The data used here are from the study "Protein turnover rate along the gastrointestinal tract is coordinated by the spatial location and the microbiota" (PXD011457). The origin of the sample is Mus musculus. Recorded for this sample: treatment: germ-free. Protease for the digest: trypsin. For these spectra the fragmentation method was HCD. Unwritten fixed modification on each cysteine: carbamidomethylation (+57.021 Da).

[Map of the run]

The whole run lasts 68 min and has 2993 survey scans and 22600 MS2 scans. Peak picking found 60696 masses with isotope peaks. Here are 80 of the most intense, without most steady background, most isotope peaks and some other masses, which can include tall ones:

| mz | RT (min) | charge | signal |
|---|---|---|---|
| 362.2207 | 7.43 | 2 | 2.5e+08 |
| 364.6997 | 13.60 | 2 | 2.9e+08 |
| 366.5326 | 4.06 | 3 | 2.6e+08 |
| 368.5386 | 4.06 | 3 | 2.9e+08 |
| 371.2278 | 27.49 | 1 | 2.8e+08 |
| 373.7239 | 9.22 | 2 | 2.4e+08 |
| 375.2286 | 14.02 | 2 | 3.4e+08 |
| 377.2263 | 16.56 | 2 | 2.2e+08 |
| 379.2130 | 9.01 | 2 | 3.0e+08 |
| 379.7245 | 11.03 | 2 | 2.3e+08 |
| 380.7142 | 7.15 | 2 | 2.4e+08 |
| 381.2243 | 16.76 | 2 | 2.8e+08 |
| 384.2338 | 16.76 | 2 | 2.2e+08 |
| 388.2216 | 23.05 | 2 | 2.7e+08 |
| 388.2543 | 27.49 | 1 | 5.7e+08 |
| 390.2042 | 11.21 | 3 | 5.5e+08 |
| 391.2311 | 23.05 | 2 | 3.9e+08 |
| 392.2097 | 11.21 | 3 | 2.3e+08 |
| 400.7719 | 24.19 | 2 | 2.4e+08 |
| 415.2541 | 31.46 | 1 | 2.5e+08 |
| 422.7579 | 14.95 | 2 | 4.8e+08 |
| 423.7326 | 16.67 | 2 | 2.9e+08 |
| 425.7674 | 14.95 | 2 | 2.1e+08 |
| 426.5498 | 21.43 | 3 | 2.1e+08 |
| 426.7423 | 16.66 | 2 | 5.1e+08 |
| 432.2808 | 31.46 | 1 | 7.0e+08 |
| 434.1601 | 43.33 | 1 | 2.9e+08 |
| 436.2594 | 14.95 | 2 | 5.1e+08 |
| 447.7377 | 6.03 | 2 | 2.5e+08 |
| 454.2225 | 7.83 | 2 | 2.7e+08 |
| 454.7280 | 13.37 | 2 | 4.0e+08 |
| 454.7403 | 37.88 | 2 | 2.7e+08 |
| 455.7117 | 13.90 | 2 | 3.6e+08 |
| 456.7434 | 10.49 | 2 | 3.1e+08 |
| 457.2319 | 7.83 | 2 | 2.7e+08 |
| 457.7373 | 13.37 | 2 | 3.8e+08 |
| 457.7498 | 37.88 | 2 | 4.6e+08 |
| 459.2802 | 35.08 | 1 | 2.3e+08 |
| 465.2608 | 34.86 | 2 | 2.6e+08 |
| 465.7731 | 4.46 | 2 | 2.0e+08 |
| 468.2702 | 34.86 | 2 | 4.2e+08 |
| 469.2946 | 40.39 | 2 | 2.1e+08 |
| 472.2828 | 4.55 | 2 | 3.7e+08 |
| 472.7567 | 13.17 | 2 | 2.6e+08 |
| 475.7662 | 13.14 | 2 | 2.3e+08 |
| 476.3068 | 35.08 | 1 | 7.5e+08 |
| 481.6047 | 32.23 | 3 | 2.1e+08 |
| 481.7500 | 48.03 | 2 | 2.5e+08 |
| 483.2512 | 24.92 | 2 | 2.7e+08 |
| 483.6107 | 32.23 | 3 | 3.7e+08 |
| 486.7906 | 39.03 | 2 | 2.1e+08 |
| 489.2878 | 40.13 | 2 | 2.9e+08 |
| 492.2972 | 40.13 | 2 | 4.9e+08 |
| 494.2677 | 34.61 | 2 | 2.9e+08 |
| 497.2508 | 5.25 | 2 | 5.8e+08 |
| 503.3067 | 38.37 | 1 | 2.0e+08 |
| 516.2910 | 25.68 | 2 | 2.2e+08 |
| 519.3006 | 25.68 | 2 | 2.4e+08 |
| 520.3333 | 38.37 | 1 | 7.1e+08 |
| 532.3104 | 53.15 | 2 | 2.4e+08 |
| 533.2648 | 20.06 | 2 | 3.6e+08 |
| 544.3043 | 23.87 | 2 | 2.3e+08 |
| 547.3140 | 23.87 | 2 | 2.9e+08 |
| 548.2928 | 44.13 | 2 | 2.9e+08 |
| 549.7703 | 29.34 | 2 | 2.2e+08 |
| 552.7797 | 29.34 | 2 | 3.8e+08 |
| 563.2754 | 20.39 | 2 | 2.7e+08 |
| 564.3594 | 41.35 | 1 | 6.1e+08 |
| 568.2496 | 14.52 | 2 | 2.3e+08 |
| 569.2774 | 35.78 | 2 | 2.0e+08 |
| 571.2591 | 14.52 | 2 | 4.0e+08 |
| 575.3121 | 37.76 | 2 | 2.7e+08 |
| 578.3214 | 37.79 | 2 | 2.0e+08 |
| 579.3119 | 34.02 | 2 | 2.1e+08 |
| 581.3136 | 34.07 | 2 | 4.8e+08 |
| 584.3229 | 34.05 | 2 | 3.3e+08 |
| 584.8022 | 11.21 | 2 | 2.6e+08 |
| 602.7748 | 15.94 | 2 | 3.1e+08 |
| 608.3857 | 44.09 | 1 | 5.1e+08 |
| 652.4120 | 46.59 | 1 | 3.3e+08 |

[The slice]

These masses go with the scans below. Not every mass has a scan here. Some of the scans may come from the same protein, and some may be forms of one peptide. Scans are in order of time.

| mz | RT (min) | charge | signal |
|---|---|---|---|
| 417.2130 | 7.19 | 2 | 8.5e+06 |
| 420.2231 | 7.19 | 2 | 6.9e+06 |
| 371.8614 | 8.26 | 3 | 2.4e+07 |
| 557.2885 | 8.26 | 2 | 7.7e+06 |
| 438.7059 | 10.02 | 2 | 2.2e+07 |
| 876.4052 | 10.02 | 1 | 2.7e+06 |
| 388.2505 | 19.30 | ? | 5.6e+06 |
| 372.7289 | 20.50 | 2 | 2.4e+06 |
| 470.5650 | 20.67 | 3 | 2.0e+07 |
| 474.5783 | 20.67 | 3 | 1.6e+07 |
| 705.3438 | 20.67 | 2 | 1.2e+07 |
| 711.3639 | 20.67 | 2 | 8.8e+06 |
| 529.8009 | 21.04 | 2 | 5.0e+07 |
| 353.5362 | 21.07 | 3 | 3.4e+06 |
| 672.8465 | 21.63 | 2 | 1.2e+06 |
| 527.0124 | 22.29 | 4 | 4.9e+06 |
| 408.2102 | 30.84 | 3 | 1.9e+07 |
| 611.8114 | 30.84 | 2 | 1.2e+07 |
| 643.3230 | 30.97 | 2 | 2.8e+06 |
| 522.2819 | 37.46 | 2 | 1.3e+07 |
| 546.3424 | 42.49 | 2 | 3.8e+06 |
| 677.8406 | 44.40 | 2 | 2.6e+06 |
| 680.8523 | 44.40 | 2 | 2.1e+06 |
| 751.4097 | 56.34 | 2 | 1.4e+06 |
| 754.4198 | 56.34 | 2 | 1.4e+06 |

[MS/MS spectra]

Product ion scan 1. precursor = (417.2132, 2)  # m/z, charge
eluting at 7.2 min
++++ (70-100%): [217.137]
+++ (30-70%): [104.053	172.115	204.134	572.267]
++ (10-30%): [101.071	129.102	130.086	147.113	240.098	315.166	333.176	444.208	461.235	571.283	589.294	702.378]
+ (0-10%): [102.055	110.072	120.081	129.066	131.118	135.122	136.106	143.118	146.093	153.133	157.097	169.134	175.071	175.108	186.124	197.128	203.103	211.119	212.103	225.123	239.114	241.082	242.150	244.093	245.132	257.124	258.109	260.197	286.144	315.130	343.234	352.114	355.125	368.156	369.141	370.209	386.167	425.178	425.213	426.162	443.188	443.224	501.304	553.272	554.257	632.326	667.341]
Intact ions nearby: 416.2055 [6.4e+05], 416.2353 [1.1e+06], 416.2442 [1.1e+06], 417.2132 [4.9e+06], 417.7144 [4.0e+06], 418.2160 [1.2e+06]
Annotation: 147.11 [y1 +K] | 204.13 [y2 +G] | 333.18 [y3 +E] | 461.24 [y4 +Q] | 589.29 [y5 +Q] | 702.38 [y6 +L] | 245.13 [b2 +ML] | 129.10 [y1-H2O] | 130.09 [y1-NH3] | 186.12 [y2-H2O] | 315.17 [y3-H2O] | 443.22 [y4-H2O] | 444.21 [y4-NH3] | 571.28 [y5-H2O] | 572.27 [y5-NH3] | 286.14 [y5-H2O²⁺] | 217.14 [a2] | 240.10 [int(QE-H2O)] | 242.15 [int(LQ)] | 257.12 [int(QQ)] | 258.11 [int(QE)] | 315.13 [int(QEG)] | 368.16 [int(QQE-H2O)] | 370.21 [int(LQQ)] | 386.17 [int(QQE)] | 443.19 [int(QQEG)] | 101.07 [Q immonium] | 102.06 [E immonium] | 104.05 [M immonium]
Best hit: MLQQEGK [0.99]
Protein: Pyrroline-5-carboxylate reductase 3 (Pycr3, Q9DCC4)

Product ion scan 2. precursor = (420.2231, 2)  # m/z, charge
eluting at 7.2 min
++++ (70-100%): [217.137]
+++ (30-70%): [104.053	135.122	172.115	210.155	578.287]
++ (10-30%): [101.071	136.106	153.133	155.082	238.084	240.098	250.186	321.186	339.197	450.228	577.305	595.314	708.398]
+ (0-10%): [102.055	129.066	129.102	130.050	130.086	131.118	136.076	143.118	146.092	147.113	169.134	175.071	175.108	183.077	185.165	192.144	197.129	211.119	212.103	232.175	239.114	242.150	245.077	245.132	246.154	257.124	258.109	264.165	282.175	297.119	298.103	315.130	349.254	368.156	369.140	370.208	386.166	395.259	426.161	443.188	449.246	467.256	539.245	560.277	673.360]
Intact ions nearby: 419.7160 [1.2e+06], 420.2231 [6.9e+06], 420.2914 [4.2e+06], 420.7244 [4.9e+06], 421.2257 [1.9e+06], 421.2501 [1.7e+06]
Compared with scan 1, this peptide measures about 6.02 Da heavier. The peaks in common include scan 1's b2. Moved by the same mass: that scan's y1 to 153.13, y2 to 210.16, y3 to 339.20, y4 to 467.26, y5 to 595.31.
Annotation: 153.13 [y1 +K(+6)] | 210.16 [y2 +G] | 339.20 [y3 +E] | 467.26 [y4 +Q] | 595.31 [y5 +Q] | 708.40 [y6 +L] | 245.13 [b2 +ML] | 135.12 [y1-H2O] | 136.11 [y1-NH3] | 192.14 [y2-H2O] | 321.19 [y3-H2O] | 449.25 [y4-H2O] | 450.23 [y4-NH3] | 577.31 [y5-H2O] | 578.29 [y5-NH3] | 217.14 [a2] | 240.10 [int(QE-H2O)] | 242.15 [int(LQ)] | 257.12 [int(QQ)] | 258.11 [int(QE)] | 297.12 [int(QEG-H2O)] | 315.13 [int(QEG)] | 368.16 [int(QQE-H2O)] | 370.21 [int(LQQ)] | 386.17 [int(QQE)] | 443.19 [int(QQEG)] | 101.07 [Q immonium] | 102.06 [E immonium] | 104.05 [M immonium]
Best hit: MLQQEGK(+6) [0.99]
Protein: Pyrroline-5-carboxylate reductase 3 (Pycr3, Q9DCC4)

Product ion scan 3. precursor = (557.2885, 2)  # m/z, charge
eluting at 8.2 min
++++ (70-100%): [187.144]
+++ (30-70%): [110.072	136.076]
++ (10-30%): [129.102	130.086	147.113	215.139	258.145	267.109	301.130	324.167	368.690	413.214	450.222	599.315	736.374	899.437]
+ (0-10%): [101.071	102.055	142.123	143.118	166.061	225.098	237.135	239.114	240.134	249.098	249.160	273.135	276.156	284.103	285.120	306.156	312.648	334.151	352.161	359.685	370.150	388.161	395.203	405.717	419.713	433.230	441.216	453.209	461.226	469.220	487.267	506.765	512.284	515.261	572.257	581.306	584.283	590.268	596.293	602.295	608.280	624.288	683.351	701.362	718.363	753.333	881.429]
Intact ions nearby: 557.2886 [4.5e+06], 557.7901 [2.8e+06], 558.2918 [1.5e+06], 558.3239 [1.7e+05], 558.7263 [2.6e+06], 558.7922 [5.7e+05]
Annotation: 147.11 [y1 +K] | 276.16 [y2 +E] | 413.21 [y3 +H] | 512.28 [y4 +V] | 599.32 [y5 +S] | 736.37 [y6 +H] | 368.69 [y6²⁺] | 899.44 [y7 +Y] | 450.22 [y7²⁺] | 506.77 [y8²⁺ +L] | 215.14 [b2 +TL] | 515.26 [b4 +YH] | 602.30 [b5 +S] | 701.36 [b6 +V] | 419.71 [b7²⁺ +H] | 129.10 [y1-H2O] | 130.09 [y1-NH3] | 258.15 [y2-H2O] | 395.20 [y3-H2O] | 581.31 [y5-H2O] | 718.36 [y6-H2O] | 359.69 [y6-H2O²⁺] | 881.43 [y7-H2O] | 441.22 [y7-H2O²⁺] | 584.28 [b5-H2O] | 683.35 [b6-H2O] | 187.14 [a2] | 487.27 [a4] | 225.10 [int(HS)] | 237.14 [int(VH)] | 239.11 [int(HE-CO)] | 249.10 [int(HE-H2O)] | 267.11 [int(HE)] | 273.14 [int(YH-CO)] | 301.13 [int(YH)] | 306.16 [int(HSV-H2O)] | 324.17 [int(HSV)] | 370.15 [int(YHS-H2O)] | 388.16 [int(YHS)] | 453.21 [int(SVHE)] | 461.23 [int(HSVH)] | 102.06 [E immonium] | 110.07 [H immonium] | 136.08 [Y immonium]
Best hit: TLYHSVHEK [0.99]
Protein: Persulfide dioxygenase ETHE1, mitochondrial (Ethe1, Q9DCM0)

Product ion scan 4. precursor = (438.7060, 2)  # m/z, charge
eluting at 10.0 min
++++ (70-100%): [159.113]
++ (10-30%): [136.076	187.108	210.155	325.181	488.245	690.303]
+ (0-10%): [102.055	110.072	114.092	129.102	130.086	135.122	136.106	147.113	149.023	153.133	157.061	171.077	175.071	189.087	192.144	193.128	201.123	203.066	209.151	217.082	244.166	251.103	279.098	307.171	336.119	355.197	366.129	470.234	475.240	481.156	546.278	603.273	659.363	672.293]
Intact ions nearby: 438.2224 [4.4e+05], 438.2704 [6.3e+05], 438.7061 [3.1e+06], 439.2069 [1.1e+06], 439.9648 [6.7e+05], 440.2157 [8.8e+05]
Annotation: 153.13 [y1 +K(+6)] | 210.16 [y2 +G] | 325.18 [y3 +D] | 488.25 [y4 +Y] | 603.27 [y5 +D] | 690.30 [y6 +S] | 187.11 [b2 +SV] | 135.12 [y1-H2O] | 136.11 [y1-NH3] | 192.14 [y2-H2O] | 193.13 [y2-NH3] | 307.17 [y3-H2O] | 470.23 [y4-H2O] | 672.29 [y6-H2O] | 159.11 [a2] | 175.07 [int(SD-CO)] | 203.07 [int(SD)] | 251.10 [int(DY-CO)] | 279.10 [int(DY)] | 336.12 [int(YDG)] | 366.13 [int(SDY)] | 481.16 [int(SDYD)] | 136.08 [Y immonium]
Best hit: SVSDYDGK(+6) [0.99]
Protein: Protein disulfide-isomerase (P4hb, P09103)

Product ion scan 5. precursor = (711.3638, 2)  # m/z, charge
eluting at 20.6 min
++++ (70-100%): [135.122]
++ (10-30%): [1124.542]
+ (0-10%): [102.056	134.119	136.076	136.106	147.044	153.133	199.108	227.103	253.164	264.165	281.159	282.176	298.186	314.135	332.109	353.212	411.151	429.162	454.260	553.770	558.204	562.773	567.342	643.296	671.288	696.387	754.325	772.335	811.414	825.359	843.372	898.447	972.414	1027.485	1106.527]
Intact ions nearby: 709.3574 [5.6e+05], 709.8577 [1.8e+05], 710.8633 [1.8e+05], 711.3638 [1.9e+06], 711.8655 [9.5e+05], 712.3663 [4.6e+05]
Annotation: 153.13 [y1 +K(+6)] | 282.18 [y2 +E] | 353.21 [y3 +A] | 454.26 [y4 +T] | 567.34 [y5 +L] | 696.39 [y6 +E] | 811.41 [y7 +D] | 898.45 [y8 +S] | 1027.49 [y9 +E] | 1124.54 [y10 +P] | 562.77 [y10²⁺] | 298.19 [b2 +YK(+6)] | 135.12 [y1-H2O] | 136.11 [y1-NH3] | 264.17 [y2-H2O] | 1106.53 [y10-H2O] | 553.77 [y10-H2O²⁺] | 281.16 [b2-NH3] | 314.14 [int(PES)] | 332.11 [int(ESD)] | 429.16 [int(PESD)] | 558.20 [int(PESDE)] | 671.29 [int(PESDEL)] | 102.06 [E immonium] | 136.08 [Y immonium]
Best hit: YK(+6)PESDELTAEK(+6) [0.99]
Protein: Protein disulfide-isomerase (P4hb, P09103)

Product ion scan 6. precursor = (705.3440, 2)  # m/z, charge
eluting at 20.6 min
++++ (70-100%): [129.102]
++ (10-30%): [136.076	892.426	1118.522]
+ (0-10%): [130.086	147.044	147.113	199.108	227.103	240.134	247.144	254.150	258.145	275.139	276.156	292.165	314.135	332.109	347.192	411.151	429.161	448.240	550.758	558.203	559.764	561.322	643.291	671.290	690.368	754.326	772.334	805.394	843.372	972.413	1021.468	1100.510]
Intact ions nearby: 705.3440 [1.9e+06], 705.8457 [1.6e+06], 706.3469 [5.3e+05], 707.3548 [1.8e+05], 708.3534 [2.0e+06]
Annotation: 147.11 [y1 +K] | 276.16 [y2 +E] | 347.19 [y3 +A] | 448.24 [y4 +T] | 561.32 [y5 +L] | 690.37 [y6 +E] | 805.39 [y7 +D] | 892.43 [y8 +S] | 1021.47 [y9 +E] | 1118.52 [y10 +P] | 559.76 [y10²⁺] | 292.17 [b2 +YK] | 129.10 [y1-H2O] | 130.09 [y1-NH3] | 258.15 [y2-H2O] | 1100.51 [y10-H2O] | 550.76 [y10-H2O²⁺] | 275.14 [b2-NH3] | 314.14 [int(PES)] | 332.11 [int(ESD)] | 429.16 [int(PESD)] | 558.20 [int(PESDE)] | 671.29 [int(PESDEL)] | 136.08 [Y immonium]
Best hit: YKPESDELTAEK [0.99]
Protein: Protein disulfide-isomerase (P4hb, P09103)

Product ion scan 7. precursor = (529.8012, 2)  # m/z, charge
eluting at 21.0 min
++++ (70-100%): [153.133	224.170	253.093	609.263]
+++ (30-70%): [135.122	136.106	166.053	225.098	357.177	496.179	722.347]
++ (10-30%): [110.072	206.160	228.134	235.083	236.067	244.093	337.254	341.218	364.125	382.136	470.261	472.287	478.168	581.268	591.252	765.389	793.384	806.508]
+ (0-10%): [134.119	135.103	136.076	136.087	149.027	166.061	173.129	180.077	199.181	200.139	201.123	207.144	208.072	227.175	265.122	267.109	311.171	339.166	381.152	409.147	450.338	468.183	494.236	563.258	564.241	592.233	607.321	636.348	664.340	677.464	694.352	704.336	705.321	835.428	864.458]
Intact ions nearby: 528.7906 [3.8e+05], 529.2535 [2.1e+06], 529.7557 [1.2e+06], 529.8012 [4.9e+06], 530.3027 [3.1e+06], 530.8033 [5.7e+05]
Annotation: 153.13 [y1 +K(+6)] | 224.17 [y2 +A] | 337.25 [y3 +I] | 450.34 [y4 +I] | 677.46 [y6 +NI] | 806.51 [y7 +E] | 472.29 [y8²⁺ +H] | 253.09 [b2 +DH] | 382.14 [b3 +E] | 496.18 [b4 +N] | 609.26 [b5 +I] | 722.35 [b6 +I] | 835.43 [b7 +I] | 135.12 [y1-H2O] | 136.11 [y1-NH3] | 206.16 [y2-H2O] | 207.14 [y2-NH3] | 235.08 [b2-H2O] | 364.13 [b3-H2O] | 478.17 [b4-H2O] | 591.25 [b5-H2O] | 592.23 [b5-NH3] | 704.34 [b6-H2O] | 705.32 [b6-NH3] | 225.10 [a2] | 468.18 [a4] | 581.27 [a5] | 694.35 [a6] | 199.18 [int(II-CO)] | 200.14 [int(NI-CO)] | 227.18 [int(II)] | 228.13 [int(NI)] | 244.09 [int(EN)] | 267.11 [int(HE)] | 339.17 [int(ENI-H2O)] | 341.22 [int(NII)] | 357.18 [int(ENI)] | 381.15 [int(HEN)] | 470.26 [int(ENII)] | 494.24 [int(HENI)] | 110.07 [H immonium]
Best hit: DHENIIIAK(+6) [0.99]
Protein: Protein disulfide-isomerase (P4hb, P09103)

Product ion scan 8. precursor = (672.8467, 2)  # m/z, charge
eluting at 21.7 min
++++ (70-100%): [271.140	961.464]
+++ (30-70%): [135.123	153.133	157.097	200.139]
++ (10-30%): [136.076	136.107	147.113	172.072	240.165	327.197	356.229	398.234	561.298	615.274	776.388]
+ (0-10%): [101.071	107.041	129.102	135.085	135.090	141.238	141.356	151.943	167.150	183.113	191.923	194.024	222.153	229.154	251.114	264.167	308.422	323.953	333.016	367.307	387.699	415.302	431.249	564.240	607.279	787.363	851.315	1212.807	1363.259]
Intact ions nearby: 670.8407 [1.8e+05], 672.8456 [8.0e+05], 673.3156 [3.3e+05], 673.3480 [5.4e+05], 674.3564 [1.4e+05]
Annotation: 153.13 [y1 +K(+6)] | 240.17 [y2 +S] | 327.20 [y3 +S] | 398.23 [y4 +A] | 561.30 [y5 +Y] | 776.39 [y7 +TN] | 961.46 [y9 +GQ] | 157.10 [b2 +VG] | 271.14 [b3 +N] | 135.12 [y1-H2O] | 136.11 [y1-NH3] | 222.15 [y2-H2O] | 129.10 [a2] | 172.07 [int(GN)] | 101.07 [Q immonium] | 136.08 [Y immonium]
Best hit: VGNIGQTNYASSK(+6) [0.99]
Protein: (3R)-3-hydroxyacyl-CoA dehydrogenase (Hsd17b8, P50171)

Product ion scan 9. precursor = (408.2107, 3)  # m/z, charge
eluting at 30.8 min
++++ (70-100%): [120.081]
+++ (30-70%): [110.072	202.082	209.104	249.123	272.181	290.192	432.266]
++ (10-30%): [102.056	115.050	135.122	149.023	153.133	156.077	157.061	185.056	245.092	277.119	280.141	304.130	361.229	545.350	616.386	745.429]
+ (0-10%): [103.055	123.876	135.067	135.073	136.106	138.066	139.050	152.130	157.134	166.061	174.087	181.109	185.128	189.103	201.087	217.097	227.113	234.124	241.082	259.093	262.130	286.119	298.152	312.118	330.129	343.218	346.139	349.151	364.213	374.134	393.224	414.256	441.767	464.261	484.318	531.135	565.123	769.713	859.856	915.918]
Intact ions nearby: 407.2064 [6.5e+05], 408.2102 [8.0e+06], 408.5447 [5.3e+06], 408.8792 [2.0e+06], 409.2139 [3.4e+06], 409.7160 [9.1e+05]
Annotation: 153.13 [y1 +K(+6)] | 290.19 [y2 +H] | 361.23 [y3 +A] | 432.27 [y4 +A] | 545.35 [y5 +L] | 616.39 [y6 +A] | 745.43 [y7 +E] | 202.08 [b2 +SN] | 349.15 [b3 +F] | 135.12 [y1-H2O] | 136.11 [y1-NH3] | 272.18 [y2-H2O] | 343.22 [y3-H2O] | 414.26 [y4-H2O] | 364.21 [y7-H2O²⁺] | 185.06 [b2-NH3] | 174.09 [a2] | 157.13 [int(AL-CO)] | 181.11 [int(AH-CO)] | 185.13 [int(AL)] | 201.09 [int(EA)] | 209.10 [int(AH)] | 241.08 [int(EE-H2O)] | 249.12 [int(FE-CO)] | 259.09 [int(EE)] | 277.12 [int(FE)] | 280.14 [int(AAH)] | 312.12 [int(EEA-H2O)] | 330.13 [int(EEA)] | 393.22 [int(LAAH)] | 102.06 [E immonium] | 110.07 [H immonium] | 120.08 [F immonium]
Best hit: SNFEEALAAHK(+6) [0.99]
Protein: Protein disulfide-isomerase (P4hb, P09103)

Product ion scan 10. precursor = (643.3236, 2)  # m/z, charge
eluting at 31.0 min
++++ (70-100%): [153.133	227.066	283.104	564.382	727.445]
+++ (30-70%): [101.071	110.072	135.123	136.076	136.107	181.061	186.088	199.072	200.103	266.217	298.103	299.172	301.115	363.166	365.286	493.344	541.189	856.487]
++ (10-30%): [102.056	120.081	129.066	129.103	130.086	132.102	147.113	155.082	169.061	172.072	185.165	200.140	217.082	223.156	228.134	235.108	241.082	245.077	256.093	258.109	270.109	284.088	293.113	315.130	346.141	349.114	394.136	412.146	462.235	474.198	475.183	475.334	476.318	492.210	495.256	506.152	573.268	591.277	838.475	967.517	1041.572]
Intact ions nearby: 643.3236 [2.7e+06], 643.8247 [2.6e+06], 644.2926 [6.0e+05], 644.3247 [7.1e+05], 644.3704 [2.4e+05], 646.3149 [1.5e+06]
Annotation: 153.13 [y1 +K(+6)] | 266.22 [y2 +I] | 365.29 [y3 +V] | 493.34 [y4 +Q] | 564.38 [y5 +A] | 727.45 [y6 +Y] | 856.49 [y7 +E] | 1041.57 [y9 +GQ] | 245.08 [b2 +ED] | 135.12 [y1-H2O] | 136.11 [y1-NH3] | 475.33 [y4-H2O] | 476.32 [y4-NH3] | 838.48 [y7-H2O] | 967.52 [y8-NH3] | 227.07 [b2-H2O] | 284.09 [b3-H2O] | 412.15 [b4-H2O] | 541.19 [b5-H2O] | 102.06 [a1] | 217.08 [a2] | 186.09 [int(GQ)] | 200.10 [int(AQ)] | 200.14 [int(QV-CO)] | 228.13 [int(QV)] | 235.11 [int(YA)] | 258.11 [int(QE)] | 293.11 [int(EY)] | 299.17 [int(AQV)] | 301.12 [int(DGQ)] | 315.13 [int(GQE)] | 363.17 [int(YAQ)] | 462.24 [int(YAQV)] | 492.21 [int(QEYA)] | 101.07 [Q immonium] | 136.08 [Y immonium]
Best hit: EDGQEYAQVIK(+6) [0.99]
Protein: Eukaryotic translation initiation factor 1A, X-chromosomal (Eif1ax, Q8BMJ3) (or a close relative)

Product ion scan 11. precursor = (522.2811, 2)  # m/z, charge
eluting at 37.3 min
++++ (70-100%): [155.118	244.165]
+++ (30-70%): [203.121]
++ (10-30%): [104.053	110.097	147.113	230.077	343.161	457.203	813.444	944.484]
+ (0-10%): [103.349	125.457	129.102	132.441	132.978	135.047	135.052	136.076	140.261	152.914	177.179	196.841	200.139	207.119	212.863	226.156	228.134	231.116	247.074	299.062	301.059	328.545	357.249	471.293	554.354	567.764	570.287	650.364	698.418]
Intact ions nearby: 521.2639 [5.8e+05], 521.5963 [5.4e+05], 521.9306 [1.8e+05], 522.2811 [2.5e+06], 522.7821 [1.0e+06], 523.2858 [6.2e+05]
Annotation: 147.11 [y1 +K] | 244.17 [y2 +P] | 357.25 [y3 +L] | 471.29 [y4 +N] | 698.42 [y6 +NL] | 813.44 [y7 +D] | 944.48 [y8 +M] | 231.12 [b2 +VM] | 129.10 [y1-H2O] | 226.16 [y2-H2O] | 203.12 [a2] | 200.14 [int(NL-CO)] | 228.13 [int(NL)] | 230.08 [int(DN)] | 247.07 [int(MD)] | 343.16 [int(DNL)] | 457.20 [int(DNLN)] | 104.05 [M immonium]
Best hit: VMDNLNLPK [0.99]
Protein: Persulfide dioxygenase ETHE1, mitochondrial (Ethe1, Q9DCM0)

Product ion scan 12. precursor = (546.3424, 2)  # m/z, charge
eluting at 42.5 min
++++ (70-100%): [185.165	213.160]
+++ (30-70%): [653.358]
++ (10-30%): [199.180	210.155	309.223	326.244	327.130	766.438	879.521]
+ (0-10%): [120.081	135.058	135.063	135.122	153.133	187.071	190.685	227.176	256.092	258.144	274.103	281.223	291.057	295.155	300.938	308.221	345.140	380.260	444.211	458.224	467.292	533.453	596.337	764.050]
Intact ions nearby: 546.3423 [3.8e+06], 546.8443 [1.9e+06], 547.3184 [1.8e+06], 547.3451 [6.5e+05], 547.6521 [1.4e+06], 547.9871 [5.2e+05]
Annotation: 153.13 [y1 +K(+6)] | 210.16 [y2 +G] | 309.22 [y3 +V] | 380.26 [y4 +A] | 467.29 [y5 +S] | 596.34 [y6 +E] | 653.36 [y7 +G] | 766.44 [y8 +L] | 879.52 [y9 +L] | 213.16 [b2 +LV] | 326.24 [b3 +L] | 135.12 [y1-H2O] | 185.17 [a2] | 187.07 [int(GE)] | 199.18 [int(LL-CO)] | 227.18 [int(LL)] | 256.09 [int(GES-H2O)] | 258.14 [int(SAV)] | 274.10 [int(GES)] | 345.14 [int(GESA)]
Best hit: LVLLGESAVGK(+6) [0.99]
Protein: Ras-related protein Rab-5C (Rab5c, P35278) (or a close relative)

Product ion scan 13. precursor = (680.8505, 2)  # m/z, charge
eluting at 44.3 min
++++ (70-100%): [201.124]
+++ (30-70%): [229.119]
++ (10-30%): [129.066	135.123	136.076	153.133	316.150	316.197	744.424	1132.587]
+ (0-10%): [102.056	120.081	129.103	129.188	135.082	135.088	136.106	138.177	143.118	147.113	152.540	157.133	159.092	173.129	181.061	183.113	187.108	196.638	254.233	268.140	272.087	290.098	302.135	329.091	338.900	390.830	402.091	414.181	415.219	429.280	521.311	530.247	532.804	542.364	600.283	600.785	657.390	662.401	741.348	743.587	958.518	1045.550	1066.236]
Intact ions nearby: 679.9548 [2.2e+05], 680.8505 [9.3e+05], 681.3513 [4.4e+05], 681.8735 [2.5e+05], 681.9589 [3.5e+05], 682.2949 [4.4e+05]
Annotation: 153.13 [y1 +K(+6)] | 316.20 [y2 +Y] | 429.28 [y3 +L] | 542.36 [y4 +L] | 657.39 [y5 +D] | 744.42 [y6 +S] | 958.52 [y8 +DV] | 1045.55 [y9 +S] | 1132.59 [y10 +S] | 229.12 [b2 +VE] | 316.15 [b3 +S] | 135.12 [y1-H2O] | 136.11 [y1-NH3] | 201.12 [a2] | 187.11 [int(VS)] | 272.09 [int(SSD-H2O)] | 290.10 [int(SSD)] | 302.14 [int(SDV)] | 415.22 [int(VSDL)] | 102.06 [E immonium] | 136.08 [Y immonium]
Best hit: VESSDVSDLLYK(+6) [0.99]
Protein: Proteasome subunit beta type-8 (Psmb8, P28063)

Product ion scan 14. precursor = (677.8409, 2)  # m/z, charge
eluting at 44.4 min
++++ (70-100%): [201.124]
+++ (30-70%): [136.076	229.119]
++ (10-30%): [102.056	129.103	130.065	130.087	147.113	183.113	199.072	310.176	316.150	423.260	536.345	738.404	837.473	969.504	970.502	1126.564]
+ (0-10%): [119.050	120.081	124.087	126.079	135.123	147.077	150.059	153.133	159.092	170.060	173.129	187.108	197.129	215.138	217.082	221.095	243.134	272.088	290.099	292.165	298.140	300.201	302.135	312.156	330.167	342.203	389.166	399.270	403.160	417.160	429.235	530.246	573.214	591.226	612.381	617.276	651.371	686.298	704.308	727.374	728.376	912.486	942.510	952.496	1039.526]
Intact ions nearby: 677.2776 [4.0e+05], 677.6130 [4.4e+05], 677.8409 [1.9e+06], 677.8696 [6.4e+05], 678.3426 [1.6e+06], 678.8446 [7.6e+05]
Compared with scan 13, this peptide measures about 6.02 Da lighter. The peaks in common include scan 13's b2 and b3. Shifted by that mass: that scan's y1 to 147.11, y2 to 310.18, y3 to 423.26, y4 to 536.35, y5 to 651.37.
Annotation: 147.11 [y1 +K] | 310.18 [y2 +Y] | 423.26 [y3 +L] | 536.35 [y4 +L] | 651.37 [y5 +D] | 738.40 [y6 +S] | 837.47 [y7 +V] | 952.50 [y8 +D] | 1039.53 [y9 +S] | 1126.56 [y10 +S] | 229.12 [b2 +VE] | 316.15 [b3 +S] | 617.28 [b6 +SDV] | 704.31 [b7 +S] | 129.10 [y1-H2O] | 130.09 [y1-NH3] | 292.17 [y2-H2O] | 298.14 [b3-H2O] | 686.30 [b7-H2O] | 201.12 [a2] | 187.11 [int(VS)] | 199.07 [int(ES-H2O)] | 217.08 [int(ES)] | 272.09 [int(SSD-H2O)] | 290.10 [int(SSD)] | 302.14 [int(SDV)] | 342.20 [int(DLL)] | 389.17 [int(SSDV)] | 417.16 [int(DVSD)] | 429.24 [int(SDLL)] | 102.06 [E immonium] | 136.08 [Y immonium]
Best hit: VESSDVSDLLYK [0.99]
Protein: Proteasome subunit beta type-8 (Psmb8, P28063)

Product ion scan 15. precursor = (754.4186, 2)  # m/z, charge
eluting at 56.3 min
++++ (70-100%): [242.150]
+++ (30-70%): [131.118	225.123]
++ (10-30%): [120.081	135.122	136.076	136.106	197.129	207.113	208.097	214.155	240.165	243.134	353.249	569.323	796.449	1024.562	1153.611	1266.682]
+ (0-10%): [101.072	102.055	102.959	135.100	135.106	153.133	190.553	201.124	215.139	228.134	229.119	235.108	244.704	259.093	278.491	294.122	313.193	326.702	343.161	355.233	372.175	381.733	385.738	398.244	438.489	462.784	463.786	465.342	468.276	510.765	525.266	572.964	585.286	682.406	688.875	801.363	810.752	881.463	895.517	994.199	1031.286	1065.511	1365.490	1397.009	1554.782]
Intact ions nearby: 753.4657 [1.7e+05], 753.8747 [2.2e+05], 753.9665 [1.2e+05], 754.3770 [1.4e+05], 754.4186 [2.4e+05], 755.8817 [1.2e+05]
Annotation: 153.13 [y1 +K(+6)] | 240.17 [y2 +S] | 353.25 [y3 +L] | 468.28 [y4 +D] | 569.32 [y5 +T] | 682.41 [y6 +I] | 796.45 [y7 +N] | 895.52 [y8 +V] | 1024.56 [y9 +E] | 1153.61 [y10 +E] | 1266.68 [y11 +L] | 242.15 [b2 +LQ] | 355.23 [b3 +L] | 135.12 [y1-H2O] | 136.11 [y1-NH3] | 688.88 [y12-H2O²⁺] | 225.12 [b2-NH3] | 214.16 [a2] | 197.13 [int(IT-H2O)] | 201.12 [int(LS)] | 215.14 [int(IT)] | 228.13 [int(NI)] | 229.12 [int(EV)] | 243.13 [int(LE)] | 259.09 [int(EE)] | 343.16 [int(EVN)] | 372.18 [int(LEE)] | 101.07 [Q immonium] | 102.06 [E immonium]
Best hit: LQLEEVNITDLSK(+6) [0.99]
Protein: Isoform 2 of Interleukin-1 receptor antagonist protein (Il1rn, P25085-2) (or a close relative)

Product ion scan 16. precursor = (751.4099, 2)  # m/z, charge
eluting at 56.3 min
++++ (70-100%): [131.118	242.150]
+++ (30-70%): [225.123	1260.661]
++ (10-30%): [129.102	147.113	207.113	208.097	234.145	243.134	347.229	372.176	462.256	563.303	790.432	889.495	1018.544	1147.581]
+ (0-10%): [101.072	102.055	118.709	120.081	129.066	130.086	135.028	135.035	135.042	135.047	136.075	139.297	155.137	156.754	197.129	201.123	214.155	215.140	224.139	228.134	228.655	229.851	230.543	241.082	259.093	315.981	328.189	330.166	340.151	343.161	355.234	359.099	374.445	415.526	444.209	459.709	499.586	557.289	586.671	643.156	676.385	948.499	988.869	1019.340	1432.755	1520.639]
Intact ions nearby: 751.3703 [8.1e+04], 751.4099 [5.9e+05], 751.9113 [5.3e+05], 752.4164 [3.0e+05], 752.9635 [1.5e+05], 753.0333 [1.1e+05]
Against scan 15, this peptide measures about 6.02 Da lighter. Shared peaks include scan 15's b2 and b3. Moved by the same mass: scan 15's y1 to 147.11, y2 to 234.15, y3 to 347.23, y4 to 462.26, y5 to 563.30.
Annotation: 147.11 [y1 +K] | 234.15 [y2 +S] | 347.23 [y3 +L] | 462.26 [y4 +D] | 563.30 [y5 +T] | 676.39 [y6 +I] | 790.43 [y7 +N] | 889.50 [y8 +V] | 1018.54 [y9 +E] | 1147.58 [y10 +E] | 1260.66 [y11 +L] | 242.15 [b2 +LQ] | 355.23 [b3 +L] | 129.10 [y1-H2O] | 130.09 [y1-NH3] | 224.14 [b2-H2O] | 225.12 [b2-NH3] | 214.16 [a2] | 197.13 [int(IT-H2O)] | 201.12 [int(LS)] | 215.14 [int(IT)] | 228.13 [int(NI)] | 241.08 [int(EE-H2O)] | 243.13 [int(LE)] | 259.09 [int(EE)] | 330.17 [int(ITD)] | 343.16 [int(EVN)] | 372.18 [int(LEE)] | 444.21 [int(NITD)] | 101.07 [Q immonium] | 102.06 [E immonium]
Best hit: LQLEEVNITDLSK [0.99]
Protein: Isoform 2 of Interleukin-1 receptor antagonist protein (Il1rn, P25085-2) (or a close relative)

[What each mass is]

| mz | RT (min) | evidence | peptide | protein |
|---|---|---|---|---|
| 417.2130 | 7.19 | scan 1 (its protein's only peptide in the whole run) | MLQQEGK | Pycr3 (rests on one peptide) |
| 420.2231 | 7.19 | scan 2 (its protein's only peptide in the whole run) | MLQQEGK(+6) | Pycr3 (rests on one peptide) |
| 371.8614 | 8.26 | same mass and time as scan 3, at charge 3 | TLYHSVHEK | Ethe1 |
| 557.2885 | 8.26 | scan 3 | TLYHSVHEK | Ethe1 |
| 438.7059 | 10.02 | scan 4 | SVSDYDGK(+6) | P4hb |
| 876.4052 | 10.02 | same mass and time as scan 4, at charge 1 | SVSDYDGK(+6) | P4hb |
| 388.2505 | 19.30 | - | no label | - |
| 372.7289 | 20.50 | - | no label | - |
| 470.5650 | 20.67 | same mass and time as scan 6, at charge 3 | YKPESDELTAEK | P4hb |
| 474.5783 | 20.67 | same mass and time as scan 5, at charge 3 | YK(+6)PESDELTAEK(+6) | P4hb |
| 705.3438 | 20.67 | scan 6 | YKPESDELTAEK | P4hb |
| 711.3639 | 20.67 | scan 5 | YK(+6)PESDELTAEK(+6) | P4hb |
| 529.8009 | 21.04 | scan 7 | DHENIIIAK(+6) | P4hb |
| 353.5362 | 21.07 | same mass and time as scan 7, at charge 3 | DHENIIIAK(+6) | P4hb |
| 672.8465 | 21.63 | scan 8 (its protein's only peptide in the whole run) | VGNIGQTNYASSK(+6) | Hsd17b8 (rests on one peptide) |
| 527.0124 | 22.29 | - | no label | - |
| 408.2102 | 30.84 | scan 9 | SNFEEALAAHK(+6) | P4hb |
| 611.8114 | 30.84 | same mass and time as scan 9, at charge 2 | SNFEEALAAHK(+6) | P4hb |
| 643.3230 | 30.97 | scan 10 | EDGQEYAQVIK(+6) | Eif1ax (or a close relative) |
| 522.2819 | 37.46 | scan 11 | VMDNLNLPK | Ethe1 |
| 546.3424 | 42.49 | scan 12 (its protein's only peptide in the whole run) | LVLLGESAVGK(+6) | Rab5c (or a close relative) (rests on one peptide) |
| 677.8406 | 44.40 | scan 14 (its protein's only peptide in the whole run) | VESSDVSDLLYK | Psmb8 (rests on one peptide) |
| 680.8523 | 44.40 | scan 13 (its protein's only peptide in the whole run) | VESSDVSDLLYK(+6) | Psmb8 (rests on one peptide) |
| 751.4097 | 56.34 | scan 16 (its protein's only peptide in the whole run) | LQLEEVNITDLSK | Il1rn (or a close relative) (rests on one peptide) |
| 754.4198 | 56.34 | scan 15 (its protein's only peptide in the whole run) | LQLEEVNITDLSK(+6) | Il1rn (or a close relative) (rests on one peptide) |

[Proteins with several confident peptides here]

- Scans 3 and 11: 2 peptides of Persulfide dioxygenase ETHE1, mitochondrial (Ethe1, Q9DCM0). These scans cover residues 173-181 and 225-233 of its 254 residues.
- Scans 4, 5, 6, 7 and 9: 4 peptides of Protein disulfide-isomerase (P4hb, P09103). These scans cover residues 34-44, 266-273, 329-340 and 418-426 of its 509 residues.